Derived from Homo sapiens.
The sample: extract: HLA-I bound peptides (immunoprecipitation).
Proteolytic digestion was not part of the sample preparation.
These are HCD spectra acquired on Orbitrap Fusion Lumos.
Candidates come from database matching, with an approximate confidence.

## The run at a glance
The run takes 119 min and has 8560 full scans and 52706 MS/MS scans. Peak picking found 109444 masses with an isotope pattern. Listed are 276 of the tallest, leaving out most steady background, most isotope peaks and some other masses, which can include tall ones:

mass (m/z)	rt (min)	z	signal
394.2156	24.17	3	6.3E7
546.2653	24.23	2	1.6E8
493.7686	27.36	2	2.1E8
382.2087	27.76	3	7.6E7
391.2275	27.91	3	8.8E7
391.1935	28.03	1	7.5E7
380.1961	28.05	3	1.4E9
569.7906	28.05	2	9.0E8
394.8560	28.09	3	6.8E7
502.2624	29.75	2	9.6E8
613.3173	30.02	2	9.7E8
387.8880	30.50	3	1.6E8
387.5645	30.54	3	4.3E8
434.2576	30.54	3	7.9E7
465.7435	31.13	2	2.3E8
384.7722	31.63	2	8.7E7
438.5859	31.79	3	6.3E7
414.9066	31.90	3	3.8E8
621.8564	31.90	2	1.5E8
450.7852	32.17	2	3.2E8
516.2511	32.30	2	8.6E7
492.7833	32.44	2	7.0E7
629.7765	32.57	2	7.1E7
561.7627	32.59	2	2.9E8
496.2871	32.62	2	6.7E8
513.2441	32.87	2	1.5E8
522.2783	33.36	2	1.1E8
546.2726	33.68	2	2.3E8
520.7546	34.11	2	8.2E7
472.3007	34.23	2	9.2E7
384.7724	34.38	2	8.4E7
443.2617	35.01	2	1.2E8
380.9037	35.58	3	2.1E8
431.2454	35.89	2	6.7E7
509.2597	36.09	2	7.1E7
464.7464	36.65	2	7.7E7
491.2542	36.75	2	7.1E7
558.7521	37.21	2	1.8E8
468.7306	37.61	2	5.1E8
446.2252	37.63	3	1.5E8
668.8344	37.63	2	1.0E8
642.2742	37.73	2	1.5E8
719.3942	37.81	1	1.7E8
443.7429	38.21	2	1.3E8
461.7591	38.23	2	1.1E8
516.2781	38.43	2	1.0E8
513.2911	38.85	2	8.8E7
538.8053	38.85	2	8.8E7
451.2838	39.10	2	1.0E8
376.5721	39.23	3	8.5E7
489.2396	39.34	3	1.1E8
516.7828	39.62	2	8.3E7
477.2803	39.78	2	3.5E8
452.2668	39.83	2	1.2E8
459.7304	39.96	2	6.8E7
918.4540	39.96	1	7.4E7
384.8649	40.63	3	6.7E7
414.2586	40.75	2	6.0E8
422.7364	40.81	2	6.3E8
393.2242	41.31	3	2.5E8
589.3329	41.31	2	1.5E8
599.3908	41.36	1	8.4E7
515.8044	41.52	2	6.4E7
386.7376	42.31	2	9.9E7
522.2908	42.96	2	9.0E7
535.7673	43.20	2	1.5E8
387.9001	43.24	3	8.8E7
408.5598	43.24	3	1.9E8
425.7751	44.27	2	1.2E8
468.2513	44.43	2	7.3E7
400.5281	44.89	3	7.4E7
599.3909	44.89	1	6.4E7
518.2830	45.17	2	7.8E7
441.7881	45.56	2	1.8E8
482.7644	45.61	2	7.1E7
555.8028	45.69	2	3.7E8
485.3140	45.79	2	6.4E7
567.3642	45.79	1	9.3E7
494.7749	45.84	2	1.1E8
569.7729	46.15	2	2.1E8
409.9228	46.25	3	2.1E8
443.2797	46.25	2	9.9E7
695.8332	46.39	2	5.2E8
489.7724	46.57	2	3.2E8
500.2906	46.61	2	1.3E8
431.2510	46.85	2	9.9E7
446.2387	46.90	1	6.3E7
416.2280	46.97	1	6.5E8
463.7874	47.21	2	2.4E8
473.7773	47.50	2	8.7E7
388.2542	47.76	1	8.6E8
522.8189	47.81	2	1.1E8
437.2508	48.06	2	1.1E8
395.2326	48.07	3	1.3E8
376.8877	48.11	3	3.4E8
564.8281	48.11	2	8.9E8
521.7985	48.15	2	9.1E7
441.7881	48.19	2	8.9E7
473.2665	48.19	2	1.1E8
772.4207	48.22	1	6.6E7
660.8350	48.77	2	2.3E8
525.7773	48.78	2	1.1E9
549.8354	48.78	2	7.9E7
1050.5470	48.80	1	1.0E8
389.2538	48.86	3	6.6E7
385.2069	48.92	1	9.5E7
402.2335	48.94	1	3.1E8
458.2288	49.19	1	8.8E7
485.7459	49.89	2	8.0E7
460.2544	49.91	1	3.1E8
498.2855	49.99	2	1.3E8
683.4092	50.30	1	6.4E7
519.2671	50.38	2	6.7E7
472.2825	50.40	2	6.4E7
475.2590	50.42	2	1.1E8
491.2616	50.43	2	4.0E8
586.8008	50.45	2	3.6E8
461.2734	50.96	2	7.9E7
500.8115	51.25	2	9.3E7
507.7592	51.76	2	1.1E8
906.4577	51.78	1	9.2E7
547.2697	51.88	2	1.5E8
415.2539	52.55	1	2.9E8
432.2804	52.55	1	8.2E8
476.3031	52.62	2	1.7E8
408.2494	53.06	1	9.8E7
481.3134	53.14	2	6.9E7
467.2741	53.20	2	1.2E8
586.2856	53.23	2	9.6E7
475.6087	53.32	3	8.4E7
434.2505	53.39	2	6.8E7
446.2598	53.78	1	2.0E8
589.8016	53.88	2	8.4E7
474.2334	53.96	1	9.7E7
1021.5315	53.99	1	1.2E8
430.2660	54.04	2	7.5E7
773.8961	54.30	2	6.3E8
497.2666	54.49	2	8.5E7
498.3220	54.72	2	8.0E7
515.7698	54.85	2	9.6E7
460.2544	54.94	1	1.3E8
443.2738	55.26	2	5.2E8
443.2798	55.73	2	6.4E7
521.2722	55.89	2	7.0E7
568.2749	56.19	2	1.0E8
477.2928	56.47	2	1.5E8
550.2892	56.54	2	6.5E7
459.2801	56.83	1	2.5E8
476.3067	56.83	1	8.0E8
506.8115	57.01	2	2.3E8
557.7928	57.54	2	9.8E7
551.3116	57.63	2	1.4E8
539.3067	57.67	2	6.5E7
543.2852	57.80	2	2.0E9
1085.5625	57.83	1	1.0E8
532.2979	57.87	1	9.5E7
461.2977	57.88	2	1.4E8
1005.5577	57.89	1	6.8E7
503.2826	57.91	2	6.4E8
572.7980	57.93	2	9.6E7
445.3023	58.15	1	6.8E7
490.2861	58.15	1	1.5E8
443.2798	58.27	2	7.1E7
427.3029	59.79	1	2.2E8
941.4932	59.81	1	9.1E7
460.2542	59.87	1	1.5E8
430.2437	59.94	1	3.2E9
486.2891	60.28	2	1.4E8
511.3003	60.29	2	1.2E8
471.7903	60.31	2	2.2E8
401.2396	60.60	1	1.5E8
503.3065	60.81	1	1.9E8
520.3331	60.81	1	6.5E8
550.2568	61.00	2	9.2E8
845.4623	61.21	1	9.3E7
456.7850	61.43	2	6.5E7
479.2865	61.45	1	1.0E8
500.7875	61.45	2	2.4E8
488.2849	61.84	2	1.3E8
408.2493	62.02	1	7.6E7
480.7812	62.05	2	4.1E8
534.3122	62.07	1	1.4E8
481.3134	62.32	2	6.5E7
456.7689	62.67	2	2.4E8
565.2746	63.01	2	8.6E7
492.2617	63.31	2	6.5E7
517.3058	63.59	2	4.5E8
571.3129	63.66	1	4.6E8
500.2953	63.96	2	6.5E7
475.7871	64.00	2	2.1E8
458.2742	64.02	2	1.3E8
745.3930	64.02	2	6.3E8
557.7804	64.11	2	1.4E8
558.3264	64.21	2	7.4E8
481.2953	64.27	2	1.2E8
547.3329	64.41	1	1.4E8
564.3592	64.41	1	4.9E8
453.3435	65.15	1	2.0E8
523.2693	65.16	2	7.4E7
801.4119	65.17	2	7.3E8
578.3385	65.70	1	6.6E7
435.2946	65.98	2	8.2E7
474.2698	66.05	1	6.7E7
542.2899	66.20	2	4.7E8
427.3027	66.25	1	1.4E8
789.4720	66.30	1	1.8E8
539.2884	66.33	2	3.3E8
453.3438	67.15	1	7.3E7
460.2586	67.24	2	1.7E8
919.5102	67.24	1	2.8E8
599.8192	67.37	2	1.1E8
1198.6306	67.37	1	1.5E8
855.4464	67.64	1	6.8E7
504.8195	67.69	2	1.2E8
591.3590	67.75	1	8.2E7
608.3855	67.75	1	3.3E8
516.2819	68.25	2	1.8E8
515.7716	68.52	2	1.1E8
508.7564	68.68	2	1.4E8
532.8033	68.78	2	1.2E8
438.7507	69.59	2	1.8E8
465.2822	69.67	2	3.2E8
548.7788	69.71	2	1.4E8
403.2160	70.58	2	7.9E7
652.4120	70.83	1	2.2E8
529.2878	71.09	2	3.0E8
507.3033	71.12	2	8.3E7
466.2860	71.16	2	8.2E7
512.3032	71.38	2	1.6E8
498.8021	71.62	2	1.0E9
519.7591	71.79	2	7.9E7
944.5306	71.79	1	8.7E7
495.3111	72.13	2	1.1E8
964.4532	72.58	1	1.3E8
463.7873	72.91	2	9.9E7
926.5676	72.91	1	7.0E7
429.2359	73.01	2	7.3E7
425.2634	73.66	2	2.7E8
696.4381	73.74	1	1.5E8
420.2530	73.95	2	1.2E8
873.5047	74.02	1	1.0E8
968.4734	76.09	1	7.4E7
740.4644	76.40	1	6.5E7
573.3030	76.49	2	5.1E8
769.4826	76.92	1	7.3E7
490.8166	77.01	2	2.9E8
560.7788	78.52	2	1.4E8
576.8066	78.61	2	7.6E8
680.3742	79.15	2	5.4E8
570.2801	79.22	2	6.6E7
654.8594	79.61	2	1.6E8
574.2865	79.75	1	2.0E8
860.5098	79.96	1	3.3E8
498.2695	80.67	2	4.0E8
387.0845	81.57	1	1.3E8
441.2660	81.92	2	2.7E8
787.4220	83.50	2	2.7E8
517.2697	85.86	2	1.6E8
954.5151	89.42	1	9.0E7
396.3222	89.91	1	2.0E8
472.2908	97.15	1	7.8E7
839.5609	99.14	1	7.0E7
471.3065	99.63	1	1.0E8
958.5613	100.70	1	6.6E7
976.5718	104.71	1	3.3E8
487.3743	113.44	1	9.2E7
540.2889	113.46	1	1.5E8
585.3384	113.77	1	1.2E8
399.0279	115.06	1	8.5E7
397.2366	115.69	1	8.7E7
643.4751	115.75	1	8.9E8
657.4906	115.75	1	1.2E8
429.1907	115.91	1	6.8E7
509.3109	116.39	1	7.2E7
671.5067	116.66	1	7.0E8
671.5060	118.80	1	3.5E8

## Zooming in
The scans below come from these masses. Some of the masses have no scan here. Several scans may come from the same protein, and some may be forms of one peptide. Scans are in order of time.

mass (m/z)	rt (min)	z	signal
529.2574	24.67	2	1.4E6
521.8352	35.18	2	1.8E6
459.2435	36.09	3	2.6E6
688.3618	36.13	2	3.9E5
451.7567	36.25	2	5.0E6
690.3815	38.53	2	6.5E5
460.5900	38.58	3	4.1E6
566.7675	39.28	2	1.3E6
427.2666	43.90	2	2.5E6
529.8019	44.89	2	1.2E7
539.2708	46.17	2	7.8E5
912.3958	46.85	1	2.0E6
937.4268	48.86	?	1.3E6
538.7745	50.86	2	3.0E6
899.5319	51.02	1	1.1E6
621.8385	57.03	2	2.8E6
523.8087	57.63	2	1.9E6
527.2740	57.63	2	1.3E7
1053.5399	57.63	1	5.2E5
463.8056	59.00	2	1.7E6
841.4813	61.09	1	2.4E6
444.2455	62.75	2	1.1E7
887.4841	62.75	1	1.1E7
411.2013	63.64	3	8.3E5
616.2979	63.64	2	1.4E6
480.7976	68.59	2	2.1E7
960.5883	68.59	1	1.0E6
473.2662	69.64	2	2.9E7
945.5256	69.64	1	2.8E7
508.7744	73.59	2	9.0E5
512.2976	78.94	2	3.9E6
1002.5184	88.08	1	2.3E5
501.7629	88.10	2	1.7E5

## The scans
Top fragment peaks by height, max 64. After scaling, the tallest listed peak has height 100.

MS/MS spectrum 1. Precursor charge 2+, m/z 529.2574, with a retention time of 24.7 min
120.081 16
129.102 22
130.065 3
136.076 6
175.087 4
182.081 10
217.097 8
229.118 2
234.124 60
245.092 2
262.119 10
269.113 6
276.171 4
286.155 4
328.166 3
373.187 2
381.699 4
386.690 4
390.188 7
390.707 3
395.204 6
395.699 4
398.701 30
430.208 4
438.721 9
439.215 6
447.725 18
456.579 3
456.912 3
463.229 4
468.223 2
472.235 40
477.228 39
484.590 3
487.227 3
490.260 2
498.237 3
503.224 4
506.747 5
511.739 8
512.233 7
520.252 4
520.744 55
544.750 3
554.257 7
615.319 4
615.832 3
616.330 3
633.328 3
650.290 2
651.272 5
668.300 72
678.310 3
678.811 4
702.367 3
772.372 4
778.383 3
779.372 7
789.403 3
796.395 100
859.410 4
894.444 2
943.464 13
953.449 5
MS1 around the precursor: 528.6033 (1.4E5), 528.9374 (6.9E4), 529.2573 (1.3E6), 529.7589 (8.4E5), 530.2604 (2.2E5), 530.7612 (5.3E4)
Sequences that fit:
1. NFKNRESY (very strong)
Source protein: Rho GTPase-activating protein 7 (DLC1, Q96QB1)
Assigned peaks: [(796.40, "y6"), (668.30, "y5"), (234.12, "a2"), (520.74, "precursor-NH3^2"), (472.24, "y7^2"), (398.70, "y6^2"), (120.08, "immonium F"), (943.46, "y7"), (262.12, "b2"), (182.08, "y1"), (438.72, "b7^2"), (554.26, "y4"), (390.19, "y6-NH3^2"), (779.37, "y6-NH3"), (395.20, "b6^2"), (269.11, "y2"), (136.08, "immonium Y"), (651.27, "y5-NH3"), (520.25, "precursor-H2O^2"), (772.37, "b6-NH3"), (859.41, "b7-NH3"), (386.69, "b6-NH3^2"), (463.23, "y7-H2O^2"), (276.17, "int. FK"), (430.21, "b7-NH3^2"), (789.40, "b6"), (778.38, "y6-H2O"), (487.23, "b4-NH3"), (245.09, "b2-NH3"), (373.19, "b3-NH3"), (650.29, "y5-H2O")]

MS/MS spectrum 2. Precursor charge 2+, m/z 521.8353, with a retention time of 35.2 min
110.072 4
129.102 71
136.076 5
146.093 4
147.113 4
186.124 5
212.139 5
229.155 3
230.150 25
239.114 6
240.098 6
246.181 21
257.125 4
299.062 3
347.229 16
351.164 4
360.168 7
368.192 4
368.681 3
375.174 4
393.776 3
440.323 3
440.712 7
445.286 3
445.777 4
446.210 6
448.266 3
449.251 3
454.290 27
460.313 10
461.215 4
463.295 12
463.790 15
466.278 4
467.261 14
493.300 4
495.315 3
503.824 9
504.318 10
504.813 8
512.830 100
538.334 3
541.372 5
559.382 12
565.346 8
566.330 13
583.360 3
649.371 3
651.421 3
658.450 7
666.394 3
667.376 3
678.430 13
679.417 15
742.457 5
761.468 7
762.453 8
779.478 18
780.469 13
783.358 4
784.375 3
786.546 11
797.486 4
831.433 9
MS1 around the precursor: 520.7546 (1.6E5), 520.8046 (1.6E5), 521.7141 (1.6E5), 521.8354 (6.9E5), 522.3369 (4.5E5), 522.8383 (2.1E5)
Sequences that fit:
1. QQKVVITKV (very strong)
Source protein: NADPH oxidase 2 (CYBB, P04839) (or a close relative)
Assigned peaks: [(512.83, "precursor-H2O^2"), (454.29, "b8-H2O^2"), (230.15, "int. TK"), (246.18, "y2"), (779.48, "b7-H2O"), (347.23, "y3"), (679.42, "b6-NH3"), (467.26, "b4-NH3"), (678.43, "b6-H2O"), (566.33, "b5-NH3"), (780.47, "b7-NH3"), (463.30, "b8^2"), (559.38, "y5"), (786.55, "y7"), (460.31, "y4"), (565.35, "b5-H2O"), (658.45, "y6"), (240.10, "b2-NH3"), (239.11, "b2-H2O"), (212.14, "int. TK-H2O"), (541.37, "y5-H2O"), (466.28, "b4-H2O"), (257.13, "b2"), (797.49, "b7"), (368.19, "b3-NH3"), (583.36, "b5"), (393.78, "y7^2"), (440.32, "int. KVVI"), (229.16, "y2-NH3")]

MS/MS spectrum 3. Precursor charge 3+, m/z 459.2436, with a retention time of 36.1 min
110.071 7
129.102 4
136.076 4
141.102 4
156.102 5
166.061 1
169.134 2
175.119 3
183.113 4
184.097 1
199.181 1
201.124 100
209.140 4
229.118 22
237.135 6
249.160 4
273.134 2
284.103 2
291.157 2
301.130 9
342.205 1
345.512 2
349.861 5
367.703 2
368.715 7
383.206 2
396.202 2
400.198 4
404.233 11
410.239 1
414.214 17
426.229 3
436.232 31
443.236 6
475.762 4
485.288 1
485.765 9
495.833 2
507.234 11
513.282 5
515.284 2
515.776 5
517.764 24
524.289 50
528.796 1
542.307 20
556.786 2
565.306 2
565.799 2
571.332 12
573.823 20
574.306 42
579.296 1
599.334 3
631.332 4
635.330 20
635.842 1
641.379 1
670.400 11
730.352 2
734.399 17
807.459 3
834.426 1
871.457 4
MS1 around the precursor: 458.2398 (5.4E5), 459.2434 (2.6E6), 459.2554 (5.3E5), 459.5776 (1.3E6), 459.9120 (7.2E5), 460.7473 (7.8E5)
Sequences that fit:
1. DILYHVKGM(+15.99)QR (very strong)
Source protein: Rho GTPase-activating protein 7 (DLC1, Q96QB1)
Assigned peaks: [(201.12, "a2"), (574.31, "y9^2"), (436.23, "y7^2"), (517.76, "y8^2"), (229.12, "b2"), (635.33, "y5"), (542.31, "y9-CH4SO^2"), (414.21, "int. LYH"), (734.40, "y6"), (571.33, "y5-CH4SO"), (404.23, "y7-CH4SO^2"), (670.40, "y6-CH4SO"), (507.23, "y4"), (301.13, "int. YH"), (485.77, "y8-CH4SO^2"), (110.07, "immonium H"), (237.14, "int. HV"), (443.24, "y4-CH4SO"), (513.28, "int. LYHV"), (871.46, "y7"), (209.14, "int. HV-CO"), (400.20, "int. YHV"), (136.08, "immonium Y"), (807.46, "y7-CH4SO"), (175.12, "y1"), (367.70, "y6^2"), (565.80, "y9-NH3^2"), (383.21, "y9^3"), (345.51, "y8^3"), (273.13, "int. YH-CO"), (342.21, "b3")]

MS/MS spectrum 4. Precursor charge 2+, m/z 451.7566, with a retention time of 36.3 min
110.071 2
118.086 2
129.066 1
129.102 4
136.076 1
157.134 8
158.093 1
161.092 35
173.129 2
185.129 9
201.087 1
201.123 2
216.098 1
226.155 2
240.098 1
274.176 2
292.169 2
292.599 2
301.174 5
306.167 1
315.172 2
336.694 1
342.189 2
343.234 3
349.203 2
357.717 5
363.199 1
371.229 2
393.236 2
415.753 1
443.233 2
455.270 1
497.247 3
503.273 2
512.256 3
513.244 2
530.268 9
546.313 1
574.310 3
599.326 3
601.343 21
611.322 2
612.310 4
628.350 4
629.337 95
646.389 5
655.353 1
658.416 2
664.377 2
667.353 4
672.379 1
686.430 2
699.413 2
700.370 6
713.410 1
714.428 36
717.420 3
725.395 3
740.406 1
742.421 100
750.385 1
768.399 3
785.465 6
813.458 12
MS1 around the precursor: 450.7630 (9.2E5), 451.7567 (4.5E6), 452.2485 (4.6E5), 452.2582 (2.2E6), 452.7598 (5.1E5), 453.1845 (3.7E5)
Sequences that fit:
1. NARTSVLAA (very strong)
Source protein: DNA replication licensing factor MCM4 (MCM4, P33991)
Assigned peaks: [(742.42, "b7"), (629.34, "b6"), (714.43, "a7"), (161.09, "y2"), (601.34, "a6"), (813.46, "b8"), (530.27, "b5"), (185.13, "int. LA"), (157.13, "int. LA-CO"), (785.47, "a8"), (612.31, "b6-NH3"), (717.42, "y7"), (725.40, "b7-NH3"), (512.26, "b5-H2O"), (342.19, "b3"), (315.17, "b6^2"), (274.18, "y3"), (611.32, "b6-H2O"), (443.23, "b4"), (699.41, "y7-H2O"), (513.24, "b5-NH3"), (371.23, "int. SVLA"), (306.17, "b6-H2O^2"), (363.20, "b7-NH3^2"), (158.09, "a2")]

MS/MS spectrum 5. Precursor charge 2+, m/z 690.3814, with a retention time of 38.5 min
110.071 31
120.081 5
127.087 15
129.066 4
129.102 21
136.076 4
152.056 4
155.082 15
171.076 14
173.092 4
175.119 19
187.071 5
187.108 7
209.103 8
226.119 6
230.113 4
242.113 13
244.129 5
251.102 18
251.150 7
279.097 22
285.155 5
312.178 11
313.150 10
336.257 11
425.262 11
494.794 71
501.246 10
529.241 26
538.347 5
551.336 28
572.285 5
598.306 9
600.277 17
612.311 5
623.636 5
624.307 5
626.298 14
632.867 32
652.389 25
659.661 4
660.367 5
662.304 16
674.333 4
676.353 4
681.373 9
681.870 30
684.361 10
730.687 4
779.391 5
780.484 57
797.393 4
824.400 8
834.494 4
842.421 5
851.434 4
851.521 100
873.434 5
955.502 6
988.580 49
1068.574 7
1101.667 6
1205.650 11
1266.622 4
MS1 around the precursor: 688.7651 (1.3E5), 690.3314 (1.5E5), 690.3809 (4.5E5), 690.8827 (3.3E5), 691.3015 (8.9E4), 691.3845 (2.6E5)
Sequences that fit:
1. DYLHAKNIIHR (very strong)
Source protein: RAF proto-oncogene serine/threonine-protein kinase (RAF1, P04049) (or a close relative)
Assigned peaks: [(851.52, "y7"), (494.79, "y8^2"), (780.48, "y6"), (988.58, "y8"), (632.87, "y10^2"), (110.07, "immonium H"), (681.87, "precursor-NH3^2"), (551.34, "y9^2"), (529.24, "b4"), (652.39, "y5"), (279.10, "b2"), (175.12, "y1"), (251.10, "a2"), (600.28, "b5"), (425.26, "y3"), (312.18, "y2"), (1205.65, "b10"), (501.25, "a4"), (681.37, "precursor-H2O^2"), (824.40, "b7-H2O"), (209.10, "int. HA"), (251.15, "int. LH"), (955.50, "b8"), (1101.67, "y9"), (572.29, "a5"), (842.42, "b7"), (538.35, "y4"), (834.49, "y7-NH3"), (136.08, "immonium Y")]

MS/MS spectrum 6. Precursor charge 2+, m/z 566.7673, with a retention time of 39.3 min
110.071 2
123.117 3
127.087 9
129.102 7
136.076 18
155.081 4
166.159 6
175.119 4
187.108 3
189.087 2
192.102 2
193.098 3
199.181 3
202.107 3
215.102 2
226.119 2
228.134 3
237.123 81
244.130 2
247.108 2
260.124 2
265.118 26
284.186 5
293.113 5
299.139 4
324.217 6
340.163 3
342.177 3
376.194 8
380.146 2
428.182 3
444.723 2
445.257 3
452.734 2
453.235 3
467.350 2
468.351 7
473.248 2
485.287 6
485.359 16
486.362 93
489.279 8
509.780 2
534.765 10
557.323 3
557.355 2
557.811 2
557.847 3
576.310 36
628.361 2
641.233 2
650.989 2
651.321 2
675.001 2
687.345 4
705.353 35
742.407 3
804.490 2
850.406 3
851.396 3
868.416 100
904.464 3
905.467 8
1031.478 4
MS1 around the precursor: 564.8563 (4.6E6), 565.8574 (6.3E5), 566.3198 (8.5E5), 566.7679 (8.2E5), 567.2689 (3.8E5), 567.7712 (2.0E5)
Sequences that fit:
1. TYYESISNR (very strong)
Source protein: Ceramide synthase 4 (CERS4, Q9HA82)
Assigned peaks: [(868.42, "y7"), (237.12, "a2"), (576.31, "y5"), (705.35, "y6"), (265.12, "b2"), (136.08, "immonium Y"), (376.19, "y3"), (489.28, "y4"), (293.11, "int. YE"), (175.12, "y1"), (687.35, "y6-H2O"), (1031.48, "y8"), (850.41, "y7-H2O"), (428.18, "b3"), (851.40, "y7-NH3"), (247.11, "b2-H2O"), (380.15, "int. YES")]

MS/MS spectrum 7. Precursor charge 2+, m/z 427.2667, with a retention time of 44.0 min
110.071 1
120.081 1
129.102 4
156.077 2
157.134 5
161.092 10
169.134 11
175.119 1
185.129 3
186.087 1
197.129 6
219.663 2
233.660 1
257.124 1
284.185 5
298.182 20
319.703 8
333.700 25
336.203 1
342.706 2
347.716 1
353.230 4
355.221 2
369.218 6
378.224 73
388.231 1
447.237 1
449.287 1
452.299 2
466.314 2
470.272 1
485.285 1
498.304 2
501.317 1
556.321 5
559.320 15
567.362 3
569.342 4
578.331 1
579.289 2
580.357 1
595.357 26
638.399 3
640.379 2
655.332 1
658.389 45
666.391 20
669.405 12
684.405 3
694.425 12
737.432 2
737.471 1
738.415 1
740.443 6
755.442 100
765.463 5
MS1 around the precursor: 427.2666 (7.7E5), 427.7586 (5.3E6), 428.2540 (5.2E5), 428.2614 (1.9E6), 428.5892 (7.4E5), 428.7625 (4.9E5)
Sequences that fit:
1. LALARAPAA (strong)
Source protein: NADPH oxidase 2 (CYBB, P04839)
Assigned peaks: [(669.41, "y7"), (161.09, "y2"), (740.44, "y8"), (157.13, "a2"), (556.32, "y6"), (185.13, "b2"), (485.29, "y5")]

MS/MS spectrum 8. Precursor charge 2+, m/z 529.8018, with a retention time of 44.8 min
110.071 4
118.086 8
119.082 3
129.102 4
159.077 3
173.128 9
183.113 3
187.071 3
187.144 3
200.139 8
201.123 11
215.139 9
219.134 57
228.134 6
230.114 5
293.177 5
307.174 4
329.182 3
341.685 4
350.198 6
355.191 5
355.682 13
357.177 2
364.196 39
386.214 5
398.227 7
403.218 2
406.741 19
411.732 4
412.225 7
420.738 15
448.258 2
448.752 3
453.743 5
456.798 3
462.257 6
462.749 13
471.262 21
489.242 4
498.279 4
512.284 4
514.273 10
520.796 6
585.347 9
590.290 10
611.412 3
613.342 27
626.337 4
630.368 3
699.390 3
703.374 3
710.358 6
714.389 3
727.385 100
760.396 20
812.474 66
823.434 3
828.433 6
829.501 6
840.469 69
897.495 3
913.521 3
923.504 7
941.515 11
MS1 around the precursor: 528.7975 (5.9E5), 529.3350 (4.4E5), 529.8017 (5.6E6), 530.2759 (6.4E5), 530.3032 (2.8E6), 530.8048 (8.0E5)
Sequences that fit:
1. TQRQVNITV (very strong)
Source protein: Very-long-chain (3R)-3-hydroxyacyl-CoA dehydratase 3 (HACD3, Q9P035)
Assigned peaks: [(727.39, "b6"), (840.47, "b7"), (812.47, "a7"), (219.13, "y2"), (364.20, "b6^2"), (613.34, "b5"), (471.26, "b8^2"), (420.74, "b7^2"), (462.75, "b8-NH3^2"), (355.68, "b6-NH3^2"), (201.12, "y2-H2O"), (941.52, "b8"), (514.27, "b4"), (585.35, "a5"), (215.14, "int. IT"), (118.09, "y1"), (200.14, "int. QV-CO"), (412.23, "b7-NH3^2"), (923.50, "b8-H2O"), (462.26, "b8-H2O^2"), (710.36, "b6-NH3"), (228.13, "int. QV"), (520.80, "precursor-H2O^2"), (355.19, "b6-H2O^2"), (386.21, "b3"), (230.11, "b2"), (307.17, "b5^2"), (498.28, "int. RQVN"), (411.73, "b7-H2O^2"), (699.39, "a6"), (329.18, "int. NIT"), (913.52, "a8"), (187.14, "int. IT-CO")]

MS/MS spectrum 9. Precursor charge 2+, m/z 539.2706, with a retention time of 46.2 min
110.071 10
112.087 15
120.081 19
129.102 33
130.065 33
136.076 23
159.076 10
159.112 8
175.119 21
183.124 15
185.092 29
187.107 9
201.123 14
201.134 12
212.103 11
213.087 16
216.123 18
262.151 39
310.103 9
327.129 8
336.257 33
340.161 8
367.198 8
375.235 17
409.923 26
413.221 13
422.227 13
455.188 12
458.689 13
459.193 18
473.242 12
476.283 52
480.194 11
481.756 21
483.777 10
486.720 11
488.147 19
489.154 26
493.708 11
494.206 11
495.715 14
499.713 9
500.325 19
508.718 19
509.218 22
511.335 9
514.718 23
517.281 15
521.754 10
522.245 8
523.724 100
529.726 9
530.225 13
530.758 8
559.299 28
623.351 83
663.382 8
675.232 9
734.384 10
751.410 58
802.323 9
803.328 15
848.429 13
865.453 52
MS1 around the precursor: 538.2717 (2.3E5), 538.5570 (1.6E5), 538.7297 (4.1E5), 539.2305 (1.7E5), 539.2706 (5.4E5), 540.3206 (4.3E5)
Sequences that fit:
1. DPNQFTISR (very strong)
Source protein: Homeobox protein TGIF1 (TGIF1, Q15583) (or a close relative)
Assigned peaks: [(623.35, "y5"), (751.41, "y6"), (865.45, "y7"), (476.28, "y4"), (262.15, "y2"), (185.09, "a2"), (175.12, "y1"), (481.76, "y8^2"), (120.08, "immonium F"), (375.24, "y3"), (213.09, "b2"), (112.09, "immonium R-NH3"), (848.43, "y7-NH3"), (473.24, "y8-NH3^2"), (455.19, "b4"), (734.38, "y6-NH3"), (310.10, "b3-NH3"), (530.76, "precursor-NH3^2"), (327.13, "b3"), (340.16, "int. PNQ")]

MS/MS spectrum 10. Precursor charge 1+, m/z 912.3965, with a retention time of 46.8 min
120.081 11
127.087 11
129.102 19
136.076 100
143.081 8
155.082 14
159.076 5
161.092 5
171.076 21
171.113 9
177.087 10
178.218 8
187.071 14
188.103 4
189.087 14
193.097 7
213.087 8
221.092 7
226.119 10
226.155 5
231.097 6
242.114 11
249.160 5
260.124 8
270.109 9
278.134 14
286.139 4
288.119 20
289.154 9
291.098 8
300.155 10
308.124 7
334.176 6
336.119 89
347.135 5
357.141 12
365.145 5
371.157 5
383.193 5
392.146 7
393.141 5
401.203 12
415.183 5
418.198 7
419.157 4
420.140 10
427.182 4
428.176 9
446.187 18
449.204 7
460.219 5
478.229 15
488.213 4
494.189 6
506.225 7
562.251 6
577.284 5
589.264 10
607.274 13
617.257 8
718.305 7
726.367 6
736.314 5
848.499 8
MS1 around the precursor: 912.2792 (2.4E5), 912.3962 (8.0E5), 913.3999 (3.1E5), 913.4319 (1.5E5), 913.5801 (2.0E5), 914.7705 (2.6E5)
Sequences that fit:
1. DGYLGETSA (strong)
Source protein: V-set and immunoglobulin domain-containing protein 4 (VSIG4, Q9Y279)
Assigned peaks: [(136.08, "immonium Y"), (336.12, "b3"), (288.12, "int. GET"), (446.19, "y5-H2O"), (478.23, "a5"), (278.13, "y3"), (401.20, "int. LGET"), (300.16, "int. LGE"), (177.09, "y2"), (270.11, "int. GET-H2O"), (617.26, "b6-H2O"), (260.12, "y3-H2O"), (718.31, "b7-H2O"), (506.23, "b5"), (449.20, "b4"), (308.12, "a3"), (334.18, "int. GYL"), (577.28, "y6"), (159.08, "y2-H2O"), (736.31, "b7"), (488.21, "b5-H2O")]

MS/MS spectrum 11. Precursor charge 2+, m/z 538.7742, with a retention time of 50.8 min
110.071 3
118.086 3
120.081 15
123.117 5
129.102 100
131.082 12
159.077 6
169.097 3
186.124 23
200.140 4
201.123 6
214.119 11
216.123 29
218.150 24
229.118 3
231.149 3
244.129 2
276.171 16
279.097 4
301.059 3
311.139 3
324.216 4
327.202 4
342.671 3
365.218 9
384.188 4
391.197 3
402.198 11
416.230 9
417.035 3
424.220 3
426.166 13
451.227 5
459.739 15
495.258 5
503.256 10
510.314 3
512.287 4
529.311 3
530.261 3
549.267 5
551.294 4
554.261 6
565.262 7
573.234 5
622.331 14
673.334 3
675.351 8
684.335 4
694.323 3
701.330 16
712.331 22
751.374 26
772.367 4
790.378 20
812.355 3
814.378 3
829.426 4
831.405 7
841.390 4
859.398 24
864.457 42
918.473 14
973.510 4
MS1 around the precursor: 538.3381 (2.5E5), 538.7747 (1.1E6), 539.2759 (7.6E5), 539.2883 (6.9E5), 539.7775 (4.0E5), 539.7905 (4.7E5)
Sequences that fit:
1. SAKDYFFKA (very strong)
Source protein: Alpha-soluble NSF attachment protein (NAPA, P54920) (or a close relative)
Assigned peaks: [(859.40, "b7"), (218.15, "y2"), (712.33, "b6"), (790.38, "y6"), (459.74, "y7^2"), (120.08, "immonium F"), (918.47, "y7"), (426.17, "int. DYF"), (131.08, "a2"), (402.20, "b4"), (365.22, "y3"), (675.35, "y5"), (831.41, "a7"), (565.26, "b5"), (201.12, "y2-NH3"), (554.26, "int. KDYF"), (159.08, "b2"), (573.23, "int. DYFF"), (495.26, "y8^2"), (451.23, "y7-NH3^2"), (684.34, "a6"), (200.14, "y2-H2O"), (841.39, "b7-H2O"), (772.37, "y6-H2O"), (512.29, "y4"), (384.19, "b4-H2O"), (530.26, "precursor-NH3^2"), (694.32, "b6-H2O")]
Probable co-eluting peptide: NVIEAVYNR (2+, m/z 539.29): b2 214.12, b3 327.20, y4 551.29, y5 622.33, y6 751.37, y7 864.46

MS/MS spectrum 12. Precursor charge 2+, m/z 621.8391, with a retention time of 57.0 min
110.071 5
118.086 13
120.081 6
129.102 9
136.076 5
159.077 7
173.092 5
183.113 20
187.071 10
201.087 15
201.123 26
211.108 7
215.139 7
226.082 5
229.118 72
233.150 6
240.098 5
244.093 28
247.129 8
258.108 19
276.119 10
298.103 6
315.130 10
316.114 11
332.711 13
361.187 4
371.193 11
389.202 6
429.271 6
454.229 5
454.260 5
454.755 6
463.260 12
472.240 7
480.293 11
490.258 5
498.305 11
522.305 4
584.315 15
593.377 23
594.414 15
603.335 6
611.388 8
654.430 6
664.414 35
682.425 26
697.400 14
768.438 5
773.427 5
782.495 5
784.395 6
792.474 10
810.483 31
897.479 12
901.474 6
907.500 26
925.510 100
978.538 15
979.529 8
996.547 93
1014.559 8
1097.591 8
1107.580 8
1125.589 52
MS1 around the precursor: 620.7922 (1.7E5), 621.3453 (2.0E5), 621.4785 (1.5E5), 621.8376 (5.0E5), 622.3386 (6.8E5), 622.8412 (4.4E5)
Sequences that fit:
1. EVIRLAQDAEV (very strong)
Source protein: Alpha-1,3-mannosyl-glycoprotein 2-beta-N-acetylglucosaminyltransferase (MGAT1, P26572)
Assigned peaks: [(925.51, "b8"), (996.55, "b9"), (229.12, "b2"), (1125.59, "b10"), (664.41, "b6-H2O"), (810.48, "b7"), (244.09, "int. QD"), (201.12, "a2"), (682.43, "b6"), (907.50, "b8-H2O"), (593.38, "b5-H2O"), (201.09, "int. AE"), (978.54, "b9-H2O"), (118.09, "y1"), (332.71, "b6-H2O^2"), (463.26, "b8^2"), (480.29, "b4-H2O"), (498.31, "b4"), (316.11, "int. DAE"), (315.13, "int. AQD"), (792.47, "b7-H2O"), (187.07, "int. DA"), (1097.59, "a10"), (1014.56, "y9"), (611.39, "b5"), (979.53, "b9-NH3"), (1107.58, "b10-H2O"), (247.13, "y2"), (159.08, "int. DA-CO"), (211.11, "b2-H2O"), (298.10, "int. DAE-H2O"), (901.47, "y8"), (654.43, "a6"), (173.09, "int. AE-CO")]

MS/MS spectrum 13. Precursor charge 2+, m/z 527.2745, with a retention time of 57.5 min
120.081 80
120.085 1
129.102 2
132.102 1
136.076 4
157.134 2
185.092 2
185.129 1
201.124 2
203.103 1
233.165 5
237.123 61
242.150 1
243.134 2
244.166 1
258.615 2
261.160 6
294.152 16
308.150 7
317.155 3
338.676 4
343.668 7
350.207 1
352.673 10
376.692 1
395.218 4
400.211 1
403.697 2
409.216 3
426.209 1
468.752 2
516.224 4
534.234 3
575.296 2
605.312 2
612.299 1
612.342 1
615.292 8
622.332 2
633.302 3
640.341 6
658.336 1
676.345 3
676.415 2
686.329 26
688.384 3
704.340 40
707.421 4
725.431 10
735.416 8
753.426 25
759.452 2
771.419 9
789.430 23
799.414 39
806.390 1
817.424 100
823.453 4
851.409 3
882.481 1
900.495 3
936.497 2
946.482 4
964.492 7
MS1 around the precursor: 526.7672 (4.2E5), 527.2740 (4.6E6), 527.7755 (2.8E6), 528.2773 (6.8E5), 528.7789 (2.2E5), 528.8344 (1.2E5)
Sequences that fit:
1. ETM(+15.99)RVAIFA (very strong)
Source protein: V-set and immunoglobulin domain-containing protein 4 (VSIG4, Q9Y279)
Assigned peaks: [(817.42, "b7"), (120.08, "immonium F"), (237.12, "y2"), (704.34, "b6"), (799.41, "b7-H2O"), (686.33, "b6-H2O"), (753.43, "b7-CH4SO"), (789.43, "a7"), (352.67, "b6^2"), (615.29, "b5-H2O"), (343.67, "b6-H2O^2"), (308.15, "b5-H2O^2"), (964.49, "b8"), (640.34, "b6-CH4SO"), (261.16, "int. IF"), (233.17, "int. IF-CO"), (516.22, "b4-H2O"), (946.48, "b8-H2O"), (823.45, "y7"), (633.30, "b5"), (676.35, "a6"), (900.50, "b8-CH4SO"), (409.22, "b7^2"), (317.16, "b5^2"), (534.23, "b4"), (759.45, "y7-CH4SO"), (157.13, "int. AI-CO"), (676.42, "y6"), (936.50, "a8"), (258.62, "b4-H2O^2"), (605.31, "a5"), (350.21, "y3"), (203.10, "a2"), (185.13, "int. AI"), (400.21, "b7-H2O^2")]

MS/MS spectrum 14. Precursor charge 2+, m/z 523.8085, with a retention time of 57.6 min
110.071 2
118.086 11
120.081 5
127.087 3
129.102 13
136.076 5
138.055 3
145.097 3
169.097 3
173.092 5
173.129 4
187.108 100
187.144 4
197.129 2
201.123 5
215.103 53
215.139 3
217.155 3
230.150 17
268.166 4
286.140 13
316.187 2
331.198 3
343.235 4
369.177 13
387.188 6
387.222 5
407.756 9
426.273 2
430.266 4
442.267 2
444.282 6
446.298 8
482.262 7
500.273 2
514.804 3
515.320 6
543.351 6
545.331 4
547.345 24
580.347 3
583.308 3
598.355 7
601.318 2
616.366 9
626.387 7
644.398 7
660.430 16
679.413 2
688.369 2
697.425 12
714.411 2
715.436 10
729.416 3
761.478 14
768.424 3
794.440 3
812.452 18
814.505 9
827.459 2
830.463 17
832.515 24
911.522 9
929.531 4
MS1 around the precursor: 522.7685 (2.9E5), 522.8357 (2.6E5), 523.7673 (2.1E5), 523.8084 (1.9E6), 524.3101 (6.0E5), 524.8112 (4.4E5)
Sequences that fit:
1. DVATITKTVV (very strong)
Source protein: Nuclear pore complex protein Nup107 (NUP107, P57740)
Assigned peaks: [(187.11, "a2"), (215.10, "b2"), (832.52, "y8"), (547.35, "y5"), (812.45, "b8-H2O"), (230.15, "int. TK"), (830.46, "b8"), (660.43, "y6"), (761.48, "y7"), (286.14, "b3"), (369.18, "b4-H2O"), (118.09, "y1"), (911.52, "b9-H2O"), (407.76, "y8-H2O^2"), (814.51, "y8-H2O"), (446.30, "y4"), (482.26, "b5-H2O"), (387.19, "b4"), (444.28, "int. TITK"), (173.09, "int. AT"), (201.12, "int. TV"), (387.22, "int. ATIT"), (430.27, "int. TKTV"), (187.14, "int. TI-CO"), (929.53, "b9"), (343.24, "int. ITK"), (173.13, "int. TV-CO"), (145.10, "int. AT-CO"), (215.14, "int. TI"), (331.20, "int. TKT"), (217.16, "y2"), (514.80, "precursor-H2O^2"), (583.31, "b6-H2O"), (729.42, "b7"), (500.27, "b5"), (316.19, "int. TIT"), (601.32, "b6"), (197.13, "int. TI-H2O")]

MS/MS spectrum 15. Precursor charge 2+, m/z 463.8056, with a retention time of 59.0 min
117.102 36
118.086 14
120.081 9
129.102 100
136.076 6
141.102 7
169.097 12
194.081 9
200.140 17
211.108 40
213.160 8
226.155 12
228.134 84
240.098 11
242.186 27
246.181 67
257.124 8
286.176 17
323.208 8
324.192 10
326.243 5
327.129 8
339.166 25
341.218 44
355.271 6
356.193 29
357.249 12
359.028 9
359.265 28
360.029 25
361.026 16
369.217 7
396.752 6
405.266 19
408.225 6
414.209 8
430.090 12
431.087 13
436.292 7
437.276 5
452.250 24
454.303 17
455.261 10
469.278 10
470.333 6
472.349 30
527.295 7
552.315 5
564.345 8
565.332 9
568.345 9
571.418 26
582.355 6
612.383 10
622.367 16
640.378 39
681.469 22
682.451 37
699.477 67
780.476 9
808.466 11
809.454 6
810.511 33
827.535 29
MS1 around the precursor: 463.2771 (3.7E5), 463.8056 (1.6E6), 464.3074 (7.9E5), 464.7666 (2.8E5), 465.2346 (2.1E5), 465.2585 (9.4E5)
Sequences that fit:
1. VQQVLLKV (very strong)
Source protein: Importin-7 (IPO7, O95373)
Assigned peaks: [(228.13, "b2"), (699.48, "y6"), (246.18, "y2"), (341.22, "int. QVL"), (211.11, "b2-NH3"), (682.45, "y6-NH3"), (810.51, "y7-NH3"), (472.35, "y4"), (827.54, "y7"), (356.19, "b3"), (359.27, "y3"), (242.19, "int. LK"), (571.42, "y5"), (339.17, "b3-NH3"), (405.27, "b7^2"), (454.30, "int. QVLL"), (200.14, "a2"), (118.09, "y1"), (469.28, "int. QQVL"), (455.26, "b4"), (568.35, "b5"), (257.12, "int. QQ"), (213.16, "int. VL"), (396.75, "b7-NH3^2"), (355.27, "int. LLK"), (326.24, "int. VLL")]

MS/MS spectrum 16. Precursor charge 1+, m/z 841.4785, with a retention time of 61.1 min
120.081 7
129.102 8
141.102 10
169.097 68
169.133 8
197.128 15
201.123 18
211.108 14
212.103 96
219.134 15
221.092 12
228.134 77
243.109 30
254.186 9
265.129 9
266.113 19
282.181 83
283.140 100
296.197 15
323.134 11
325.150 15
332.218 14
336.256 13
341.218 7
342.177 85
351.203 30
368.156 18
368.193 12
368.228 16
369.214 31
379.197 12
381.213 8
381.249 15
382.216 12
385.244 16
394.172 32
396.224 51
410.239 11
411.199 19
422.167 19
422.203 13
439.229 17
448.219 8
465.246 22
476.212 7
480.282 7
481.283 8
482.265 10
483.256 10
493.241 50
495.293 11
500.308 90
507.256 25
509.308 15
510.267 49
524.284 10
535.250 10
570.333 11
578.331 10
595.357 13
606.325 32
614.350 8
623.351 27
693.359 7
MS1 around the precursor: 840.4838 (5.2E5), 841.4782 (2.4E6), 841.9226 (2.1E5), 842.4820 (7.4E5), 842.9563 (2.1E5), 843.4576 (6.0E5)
Sequences that fit:
1. VQNPAISI (very strong)
Source protein: Very-long-chain (3R)-3-hydroxyacyl-CoA dehydratase 3 (HACD3, Q9P035)
Assigned peaks: [(283.14, "int. NPA"), (500.31, "y5"), (342.18, "b3"), (282.18, "int. PAI"), (228.13, "b2"), (396.22, "int. NPAI"), (493.24, "b5-NH3"), (510.27, "b5"), (606.33, "b6-NH3"), (369.21, "int. PAIS"), (623.35, "b6"), (411.20, "int. QNPA"), (201.12, "y2-H2O"), (439.23, "b4"), (385.24, "y4-H2O"), (219.13, "y2"), (332.22, "y3"), (595.36, "a6"), (422.20, "b4-NH3"), (614.35, "y6"), (693.36, "b7-NH3")]

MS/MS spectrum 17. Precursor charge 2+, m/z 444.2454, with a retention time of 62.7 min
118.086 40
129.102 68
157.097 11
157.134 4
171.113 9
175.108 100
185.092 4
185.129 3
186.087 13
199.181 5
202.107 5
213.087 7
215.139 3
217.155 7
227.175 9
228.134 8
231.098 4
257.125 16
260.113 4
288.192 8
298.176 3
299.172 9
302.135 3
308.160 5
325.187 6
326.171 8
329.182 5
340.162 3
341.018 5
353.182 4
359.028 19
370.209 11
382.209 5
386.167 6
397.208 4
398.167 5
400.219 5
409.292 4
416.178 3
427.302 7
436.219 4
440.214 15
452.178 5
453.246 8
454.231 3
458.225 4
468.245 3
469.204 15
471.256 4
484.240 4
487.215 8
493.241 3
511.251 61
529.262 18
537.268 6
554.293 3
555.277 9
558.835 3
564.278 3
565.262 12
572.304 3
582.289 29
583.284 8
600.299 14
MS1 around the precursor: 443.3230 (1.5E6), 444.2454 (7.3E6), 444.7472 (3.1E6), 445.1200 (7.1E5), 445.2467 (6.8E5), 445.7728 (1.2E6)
Sequences that fit:
1. ETINAAIGV (very strong)
Source protein: Very-long-chain (3R)-3-hydroxyacyl-CoA dehydratase 3 (HACD3, Q9P035)
Assigned peaks: [(175.11, "y2"), (511.25, "b5-H2O"), (118.09, "y1"), (582.29, "b6-H2O"), (529.26, "b5"), (257.13, "int. NAA"), (440.21, "b4-H2O"), (600.30, "b6"), (186.09, "int. NA"), (157.10, "y2-H2O"), (370.21, "int. INAA"), (171.11, "int. IG"), (299.17, "int. INA"), (326.17, "b3-H2O"), (288.19, "y3"), (228.13, "int. IN"), (213.09, "b2-H2O"), (400.22, "int. TINA"), (329.18, "int. TIN"), (157.13, "int. AI-CO"), (458.23, "b4"), (231.10, "b2"), (572.30, "a6"), (185.13, "int. AI"), (215.14, "int. TI")]

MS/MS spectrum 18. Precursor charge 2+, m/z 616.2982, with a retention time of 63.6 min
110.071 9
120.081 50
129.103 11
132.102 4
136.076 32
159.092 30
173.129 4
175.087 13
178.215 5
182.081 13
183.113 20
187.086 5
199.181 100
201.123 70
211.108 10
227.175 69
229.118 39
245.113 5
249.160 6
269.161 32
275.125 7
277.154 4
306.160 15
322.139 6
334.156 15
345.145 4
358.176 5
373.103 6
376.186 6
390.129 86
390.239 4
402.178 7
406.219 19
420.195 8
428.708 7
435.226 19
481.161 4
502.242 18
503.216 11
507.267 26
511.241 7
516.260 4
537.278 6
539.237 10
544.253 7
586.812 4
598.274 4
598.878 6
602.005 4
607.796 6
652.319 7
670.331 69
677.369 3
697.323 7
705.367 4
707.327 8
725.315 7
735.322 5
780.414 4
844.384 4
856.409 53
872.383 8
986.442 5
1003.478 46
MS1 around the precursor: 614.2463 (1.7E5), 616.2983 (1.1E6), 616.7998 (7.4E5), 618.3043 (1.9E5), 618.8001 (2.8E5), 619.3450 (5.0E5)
Sequences that fit:
1. EVFWYTHHL (very strong)
Source protein: NADPH oxidase 2 (CYBB, P04839) (or a close relative)
Assigned peaks: [(201.12, "a2"), (670.33, "y5"), (856.41, "y6"), (120.08, "immonium F"), (1003.48, "y7"), (229.12, "b2"), (136.08, "immonium Y"), (269.16, "y2"), (159.09, "immonium W"), (507.27, "y4"), (406.22, "y3"), (502.24, "y7^2"), (306.16, "int. FW-CO"), (334.16, "int. FW"), (539.24, "int. YTHH"), (211.11, "b2-H2O"), (110.07, "immonium H"), (652.32, "y5-H2O"), (275.13, "int. HH"), (402.18, "int. YTH"), (544.25, "b4-H2O"), (428.71, "y6^2"), (376.19, "b3"), (358.18, "b3-H2O"), (132.10, "y1")]

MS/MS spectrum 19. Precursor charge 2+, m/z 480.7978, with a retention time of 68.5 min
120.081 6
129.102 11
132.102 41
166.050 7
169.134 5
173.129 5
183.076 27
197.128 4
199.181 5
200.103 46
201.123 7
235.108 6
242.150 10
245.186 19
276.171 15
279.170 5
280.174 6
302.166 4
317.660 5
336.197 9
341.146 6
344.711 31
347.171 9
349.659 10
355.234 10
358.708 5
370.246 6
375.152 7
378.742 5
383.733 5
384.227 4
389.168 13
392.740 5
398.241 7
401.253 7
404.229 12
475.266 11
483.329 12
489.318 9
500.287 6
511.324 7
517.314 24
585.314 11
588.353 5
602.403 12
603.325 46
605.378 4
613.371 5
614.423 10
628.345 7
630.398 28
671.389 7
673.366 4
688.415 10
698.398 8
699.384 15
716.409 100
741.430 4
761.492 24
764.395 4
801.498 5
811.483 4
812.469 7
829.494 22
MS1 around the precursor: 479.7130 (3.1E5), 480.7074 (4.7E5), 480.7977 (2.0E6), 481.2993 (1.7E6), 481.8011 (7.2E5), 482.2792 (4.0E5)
Sequences that fit:
1. AQFKQLLI (very strong)
Source protein: Ribonuclease P protein subunit p14 (RPP14, O95059)
Assigned peaks: [(716.41, "b6"), (200.10, "b2"), (603.33, "b5"), (132.10, "y1"), (183.08, "b2-NH3"), (517.31, "int. FKQL"), (761.49, "y6"), (829.49, "b7"), (245.19, "y2"), (276.17, "int. FK"), (699.38, "b6-NH3"), (483.33, "int. KQLL"), (404.23, "int. QFK"), (475.27, "b4"), (585.31, "b5-H2O"), (242.15, "int. QL"), (614.42, "y5"), (688.42, "a6"), (355.23, "int. QLL"), (347.17, "b3"), (698.40, "b6-H2O"), (812.47, "b7-NH3"), (120.08, "immonium F"), (370.25, "int. KQL"), (358.71, "b6^2"), (801.50, "a7"), (302.17, "b5^2"), (811.48, "b7-H2O")]

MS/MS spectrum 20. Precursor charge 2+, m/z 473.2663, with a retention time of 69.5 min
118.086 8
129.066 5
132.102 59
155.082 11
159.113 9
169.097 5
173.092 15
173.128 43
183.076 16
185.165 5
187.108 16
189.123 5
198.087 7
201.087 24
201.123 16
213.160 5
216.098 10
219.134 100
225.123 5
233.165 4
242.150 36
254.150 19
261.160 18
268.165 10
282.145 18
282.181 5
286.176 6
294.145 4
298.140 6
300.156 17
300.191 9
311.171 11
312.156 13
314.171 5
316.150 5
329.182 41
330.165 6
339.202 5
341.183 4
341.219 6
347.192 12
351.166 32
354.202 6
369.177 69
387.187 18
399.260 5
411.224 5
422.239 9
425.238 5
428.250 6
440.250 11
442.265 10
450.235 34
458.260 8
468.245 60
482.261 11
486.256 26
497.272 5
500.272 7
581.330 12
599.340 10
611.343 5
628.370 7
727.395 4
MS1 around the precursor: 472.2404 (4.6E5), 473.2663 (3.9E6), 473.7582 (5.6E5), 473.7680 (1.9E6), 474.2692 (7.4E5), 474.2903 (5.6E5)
Sequences that fit:
1. EAVSVIQSI (very strong)
Source protein: Very-long-chain (3R)-3-hydroxyacyl-CoA dehydratase 3 (HACD3, Q9P035)
Assigned peaks: [(219.13, "y2"), (369.18, "b4-H2O"), (468.25, "b5-H2O"), (132.10, "y1"), (329.18, "y3-H2O"), (242.15, "int. IQ"), (486.26, "b5"), (201.09, "b2"), (387.19, "b4"), (282.15, "b3-H2O"), (300.16, "b3"), (187.11, "int. VS"), (201.12, "y2-H2O"), (183.08, "b2-H2O"), (173.09, "a2"), (347.19, "y3"), (581.33, "b6-H2O"), (216.10, "int. QS"), (268.17, "int. VSV-H2O"), (599.34, "b6"), (442.27, "y4-H2O"), (300.19, "int. SVI"), (159.11, "int. VS-CO"), (458.26, "a5"), (198.09, "int. QS-H2O"), (628.37, "y6-H2O"), (330.17, "y3-NH3"), (428.25, "int. SVIQ"), (286.18, "int. VSV"), (341.22, "int. VIQ"), (399.26, "int. VSVI"), (169.10, "int. VS-H2O"), (213.16, "int. VI"), (282.18, "int. SVI-H2O"), (185.17, "int. VI-CO"), (727.40, "b7")]

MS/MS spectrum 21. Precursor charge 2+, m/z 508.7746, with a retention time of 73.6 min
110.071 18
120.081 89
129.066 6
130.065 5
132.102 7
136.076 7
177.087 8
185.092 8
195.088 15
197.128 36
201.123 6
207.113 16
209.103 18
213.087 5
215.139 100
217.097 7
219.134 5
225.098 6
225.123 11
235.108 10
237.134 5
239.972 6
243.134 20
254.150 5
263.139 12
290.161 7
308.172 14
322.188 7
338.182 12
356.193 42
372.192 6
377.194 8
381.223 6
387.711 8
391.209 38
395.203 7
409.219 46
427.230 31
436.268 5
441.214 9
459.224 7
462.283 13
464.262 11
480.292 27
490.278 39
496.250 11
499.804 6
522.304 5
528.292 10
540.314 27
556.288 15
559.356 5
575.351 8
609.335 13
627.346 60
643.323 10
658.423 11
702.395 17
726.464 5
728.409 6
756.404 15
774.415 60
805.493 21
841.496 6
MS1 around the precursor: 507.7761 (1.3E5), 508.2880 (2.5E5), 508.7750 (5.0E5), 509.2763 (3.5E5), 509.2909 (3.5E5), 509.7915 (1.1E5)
Sequences that fit:
1. EIFSLAHSL (very strong)
Source protein: Importin-7 (IPO7, O95373)
Assigned peaks: [(215.14, "a2"), (120.08, "immonium F"), (627.35, "y6"), (774.42, "y7"), (409.22, "y4-H2O"), (356.19, "y3"), (427.23, "y4"), (540.31, "y5"), (243.13, "b2"), (209.10, "int. AH"), (110.07, "immonium H"), (207.11, "int. FS-CO"), (756.40, "y7-H2O"), (609.34, "y6-H2O"), (338.18, "y3-H2O"), (225.12, "b2-H2O"), (235.11, "int. FS"), (387.71, "y7^2"), (132.10, "y1"), (459.22, "b4-H2O"), (217.10, "int. FS-H2O"), (322.19, "int. LAH"), (225.10, "int. HS"), (372.19, "b3-H2O"), (201.12, "y2-H2O"), (522.30, "y5-H2O"), (219.13, "y2")]
Probable co-eluting peptide: DPFVRLISA (2+, m/z 509.29): y2 177.09, b2 213.09, y5 559.36, y6 658.42, b6 728.41, y7 805.49, b7 841.50

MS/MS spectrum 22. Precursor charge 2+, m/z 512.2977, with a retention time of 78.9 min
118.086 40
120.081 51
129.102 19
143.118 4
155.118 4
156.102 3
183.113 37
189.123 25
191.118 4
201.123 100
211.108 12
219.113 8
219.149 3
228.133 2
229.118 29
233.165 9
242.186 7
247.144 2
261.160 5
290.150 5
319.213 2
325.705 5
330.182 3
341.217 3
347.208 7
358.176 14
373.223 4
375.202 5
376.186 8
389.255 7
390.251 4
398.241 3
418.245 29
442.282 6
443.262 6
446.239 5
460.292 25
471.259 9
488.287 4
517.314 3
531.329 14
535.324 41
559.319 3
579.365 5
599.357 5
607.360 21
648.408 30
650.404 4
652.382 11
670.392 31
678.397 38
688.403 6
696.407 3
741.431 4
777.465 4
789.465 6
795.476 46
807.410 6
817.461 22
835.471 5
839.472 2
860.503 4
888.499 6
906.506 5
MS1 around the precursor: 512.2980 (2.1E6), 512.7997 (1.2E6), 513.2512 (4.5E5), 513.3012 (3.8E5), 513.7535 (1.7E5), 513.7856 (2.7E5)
Sequences that fit:
1. EVFLKAFAV (very strong)
Source protein: Importin-7 (IPO7, O95373)
Assigned peaks: [(201.12, "a2"), (120.08, "immonium F"), (795.48, "y7"), (535.32, "y5"), (118.09, "y1"), (670.39, "b6-H2O"), (648.41, "y6"), (418.25, "int. KAFA"), (229.12, "b2"), (189.12, "y2"), (460.29, "int. FLKA"), (817.46, "b7-H2O"), (358.18, "b3-H2O"), (211.11, "b2-H2O"), (233.17, "int. FL-CO"), (471.26, "b4-H2O"), (219.11, "int. AF"), (376.19, "b3"), (242.19, "int. LK"), (347.21, "int. KAF"), (389.26, "int. FLK"), (888.50, "b8-H2O"), (688.40, "b6"), (906.51, "b8"), (835.47, "b7"), (599.36, "b5-H2O"), (290.15, "int. AFA"), (261.16, "int. FL"), (191.12, "int. AF-CO"), (219.15, "int. VF-CO"), (398.24, "y7^2"), (247.14, "int. VF")]

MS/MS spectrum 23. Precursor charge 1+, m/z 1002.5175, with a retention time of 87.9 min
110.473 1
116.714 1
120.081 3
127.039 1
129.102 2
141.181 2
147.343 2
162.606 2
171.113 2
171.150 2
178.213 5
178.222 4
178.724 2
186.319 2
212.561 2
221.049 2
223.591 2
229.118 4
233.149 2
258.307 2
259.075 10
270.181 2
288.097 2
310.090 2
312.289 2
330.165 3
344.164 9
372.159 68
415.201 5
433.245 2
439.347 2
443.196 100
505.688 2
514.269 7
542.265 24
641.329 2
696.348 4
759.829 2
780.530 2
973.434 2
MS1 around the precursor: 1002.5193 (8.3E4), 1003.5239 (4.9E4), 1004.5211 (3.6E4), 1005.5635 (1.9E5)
Sequences that fit:
1. (-17.03)-QM(+15.99)LAVVETI (very strong)
Source protein: Very-long-chain (3R)-3-hydroxyacyl-CoA dehydratase 3 (HACD3, Q9P035)
Assigned peaks: [(443.20, "b4"), (372.16, "b3"), (542.27, "b5"), (259.08, "b2"), (344.16, "a3"), (514.27, "a5"), (415.20, "a4"), (229.12, "int. VE"), (330.17, "int. VET"), (233.15, "y2"), (641.33, "b6"), (171.11, "int. AV"), (270.18, "int. AVV")]

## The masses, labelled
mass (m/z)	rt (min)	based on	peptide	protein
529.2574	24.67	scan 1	NFKNRESY	DLC1
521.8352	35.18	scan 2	QQKVVITKV	CYBB (or a close relative)
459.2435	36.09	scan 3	DILYHVKGM(+15.99)QR	DLC1
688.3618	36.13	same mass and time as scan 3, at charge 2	DILYHVKGM(+15.99)QR	DLC1
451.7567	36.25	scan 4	NARTSVLAA	MCM4
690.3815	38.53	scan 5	DYLHAKNIIHR	RAF1 (or a close relative)
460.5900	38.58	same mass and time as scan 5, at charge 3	DYLHAKNIIHR	RAF1 (or a close relative)
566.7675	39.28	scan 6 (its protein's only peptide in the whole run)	TYYESISNR	CERS4 (rests on one peptide)
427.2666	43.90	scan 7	LALARAPAA	CYBB
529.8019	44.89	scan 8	TQRQVNITV	HACD3
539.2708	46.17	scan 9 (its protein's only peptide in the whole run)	DPNQFTISR	TGIF1 (or a close relative) (rests on one peptide)
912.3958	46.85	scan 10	DGYLGETSA	VSIG4
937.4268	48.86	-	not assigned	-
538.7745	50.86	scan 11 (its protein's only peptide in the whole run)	SAKDYFFKA	NAPA (or a close relative) (rests on one peptide)
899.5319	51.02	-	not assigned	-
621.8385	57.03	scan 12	EVIRLAQDAEV	MGAT1
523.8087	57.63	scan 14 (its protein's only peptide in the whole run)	DVATITKTVV	NUP107 (rests on one peptide)
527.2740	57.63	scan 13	ETM(+15.99)RVAIFA	VSIG4
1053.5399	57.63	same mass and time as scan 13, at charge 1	ETM(+15.99)RVAIFA	VSIG4
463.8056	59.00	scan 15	VQQVLLKV	IPO7
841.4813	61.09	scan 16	VQNPAISI	HACD3
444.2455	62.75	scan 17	ETINAAIGV	HACD3
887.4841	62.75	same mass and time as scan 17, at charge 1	ETINAAIGV	HACD3
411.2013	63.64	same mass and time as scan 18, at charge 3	EVFWYTHHL	CYBB (or a close relative)
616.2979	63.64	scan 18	EVFWYTHHL	CYBB (or a close relative)
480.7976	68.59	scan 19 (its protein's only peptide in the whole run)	AQFKQLLI	RPP14 (rests on one peptide)
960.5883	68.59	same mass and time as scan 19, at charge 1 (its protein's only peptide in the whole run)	AQFKQLLI	RPP14 (rests on one peptide)
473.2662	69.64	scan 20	EAVSVIQSI	HACD3
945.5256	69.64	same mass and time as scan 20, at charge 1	EAVSVIQSI	HACD3
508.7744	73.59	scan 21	EIFSLAHSL	IPO7
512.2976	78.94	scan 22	EVFLKAFAV	IPO7
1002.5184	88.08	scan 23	(-17.03)-QM(+15.99)LAVVETI	HACD3
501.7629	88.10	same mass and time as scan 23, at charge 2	(-17.03)-QM(+15.99)LAVVETI	HACD3

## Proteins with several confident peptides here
- Scans 1 and 3: 2 peptides of Rho GTPase-activating protein 7 (DLC1, Q96QB1). These scans cover residues 794-801 and 908-918 of its 1528 residues.
- Scans 2, 7 and 18: 3 peptides of NADPH oxidase 2 (CYBB, P04839). These scans cover residues 50-58, 203-211 and 292-300 of its 570 residues. 2 of the peptides could also come from a close relative.
- Scans 8, 16, 17, 20 and 23: 5 peptides of Very-long-chain (3R)-3-hydroxyacyl-CoA dehydratase 3 (HACD3, Q9P035). These scans cover residues 28-35, 74-82, 195-209 and 293-301 of its 362 residues.
- Scans 10 and 13: 2 peptides of V-set and immunoglobulin domain-containing protein 4 (VSIG4, Q9Y279). These scans cover residues 268-276 and 332-340 of its 399 residues.
- Scans 15, 21 and 22: 3 peptides of Importin-7 (IPO7, O95373). These scans cover residues 290-298, 300-307 and 654-662 of its 1038 residues.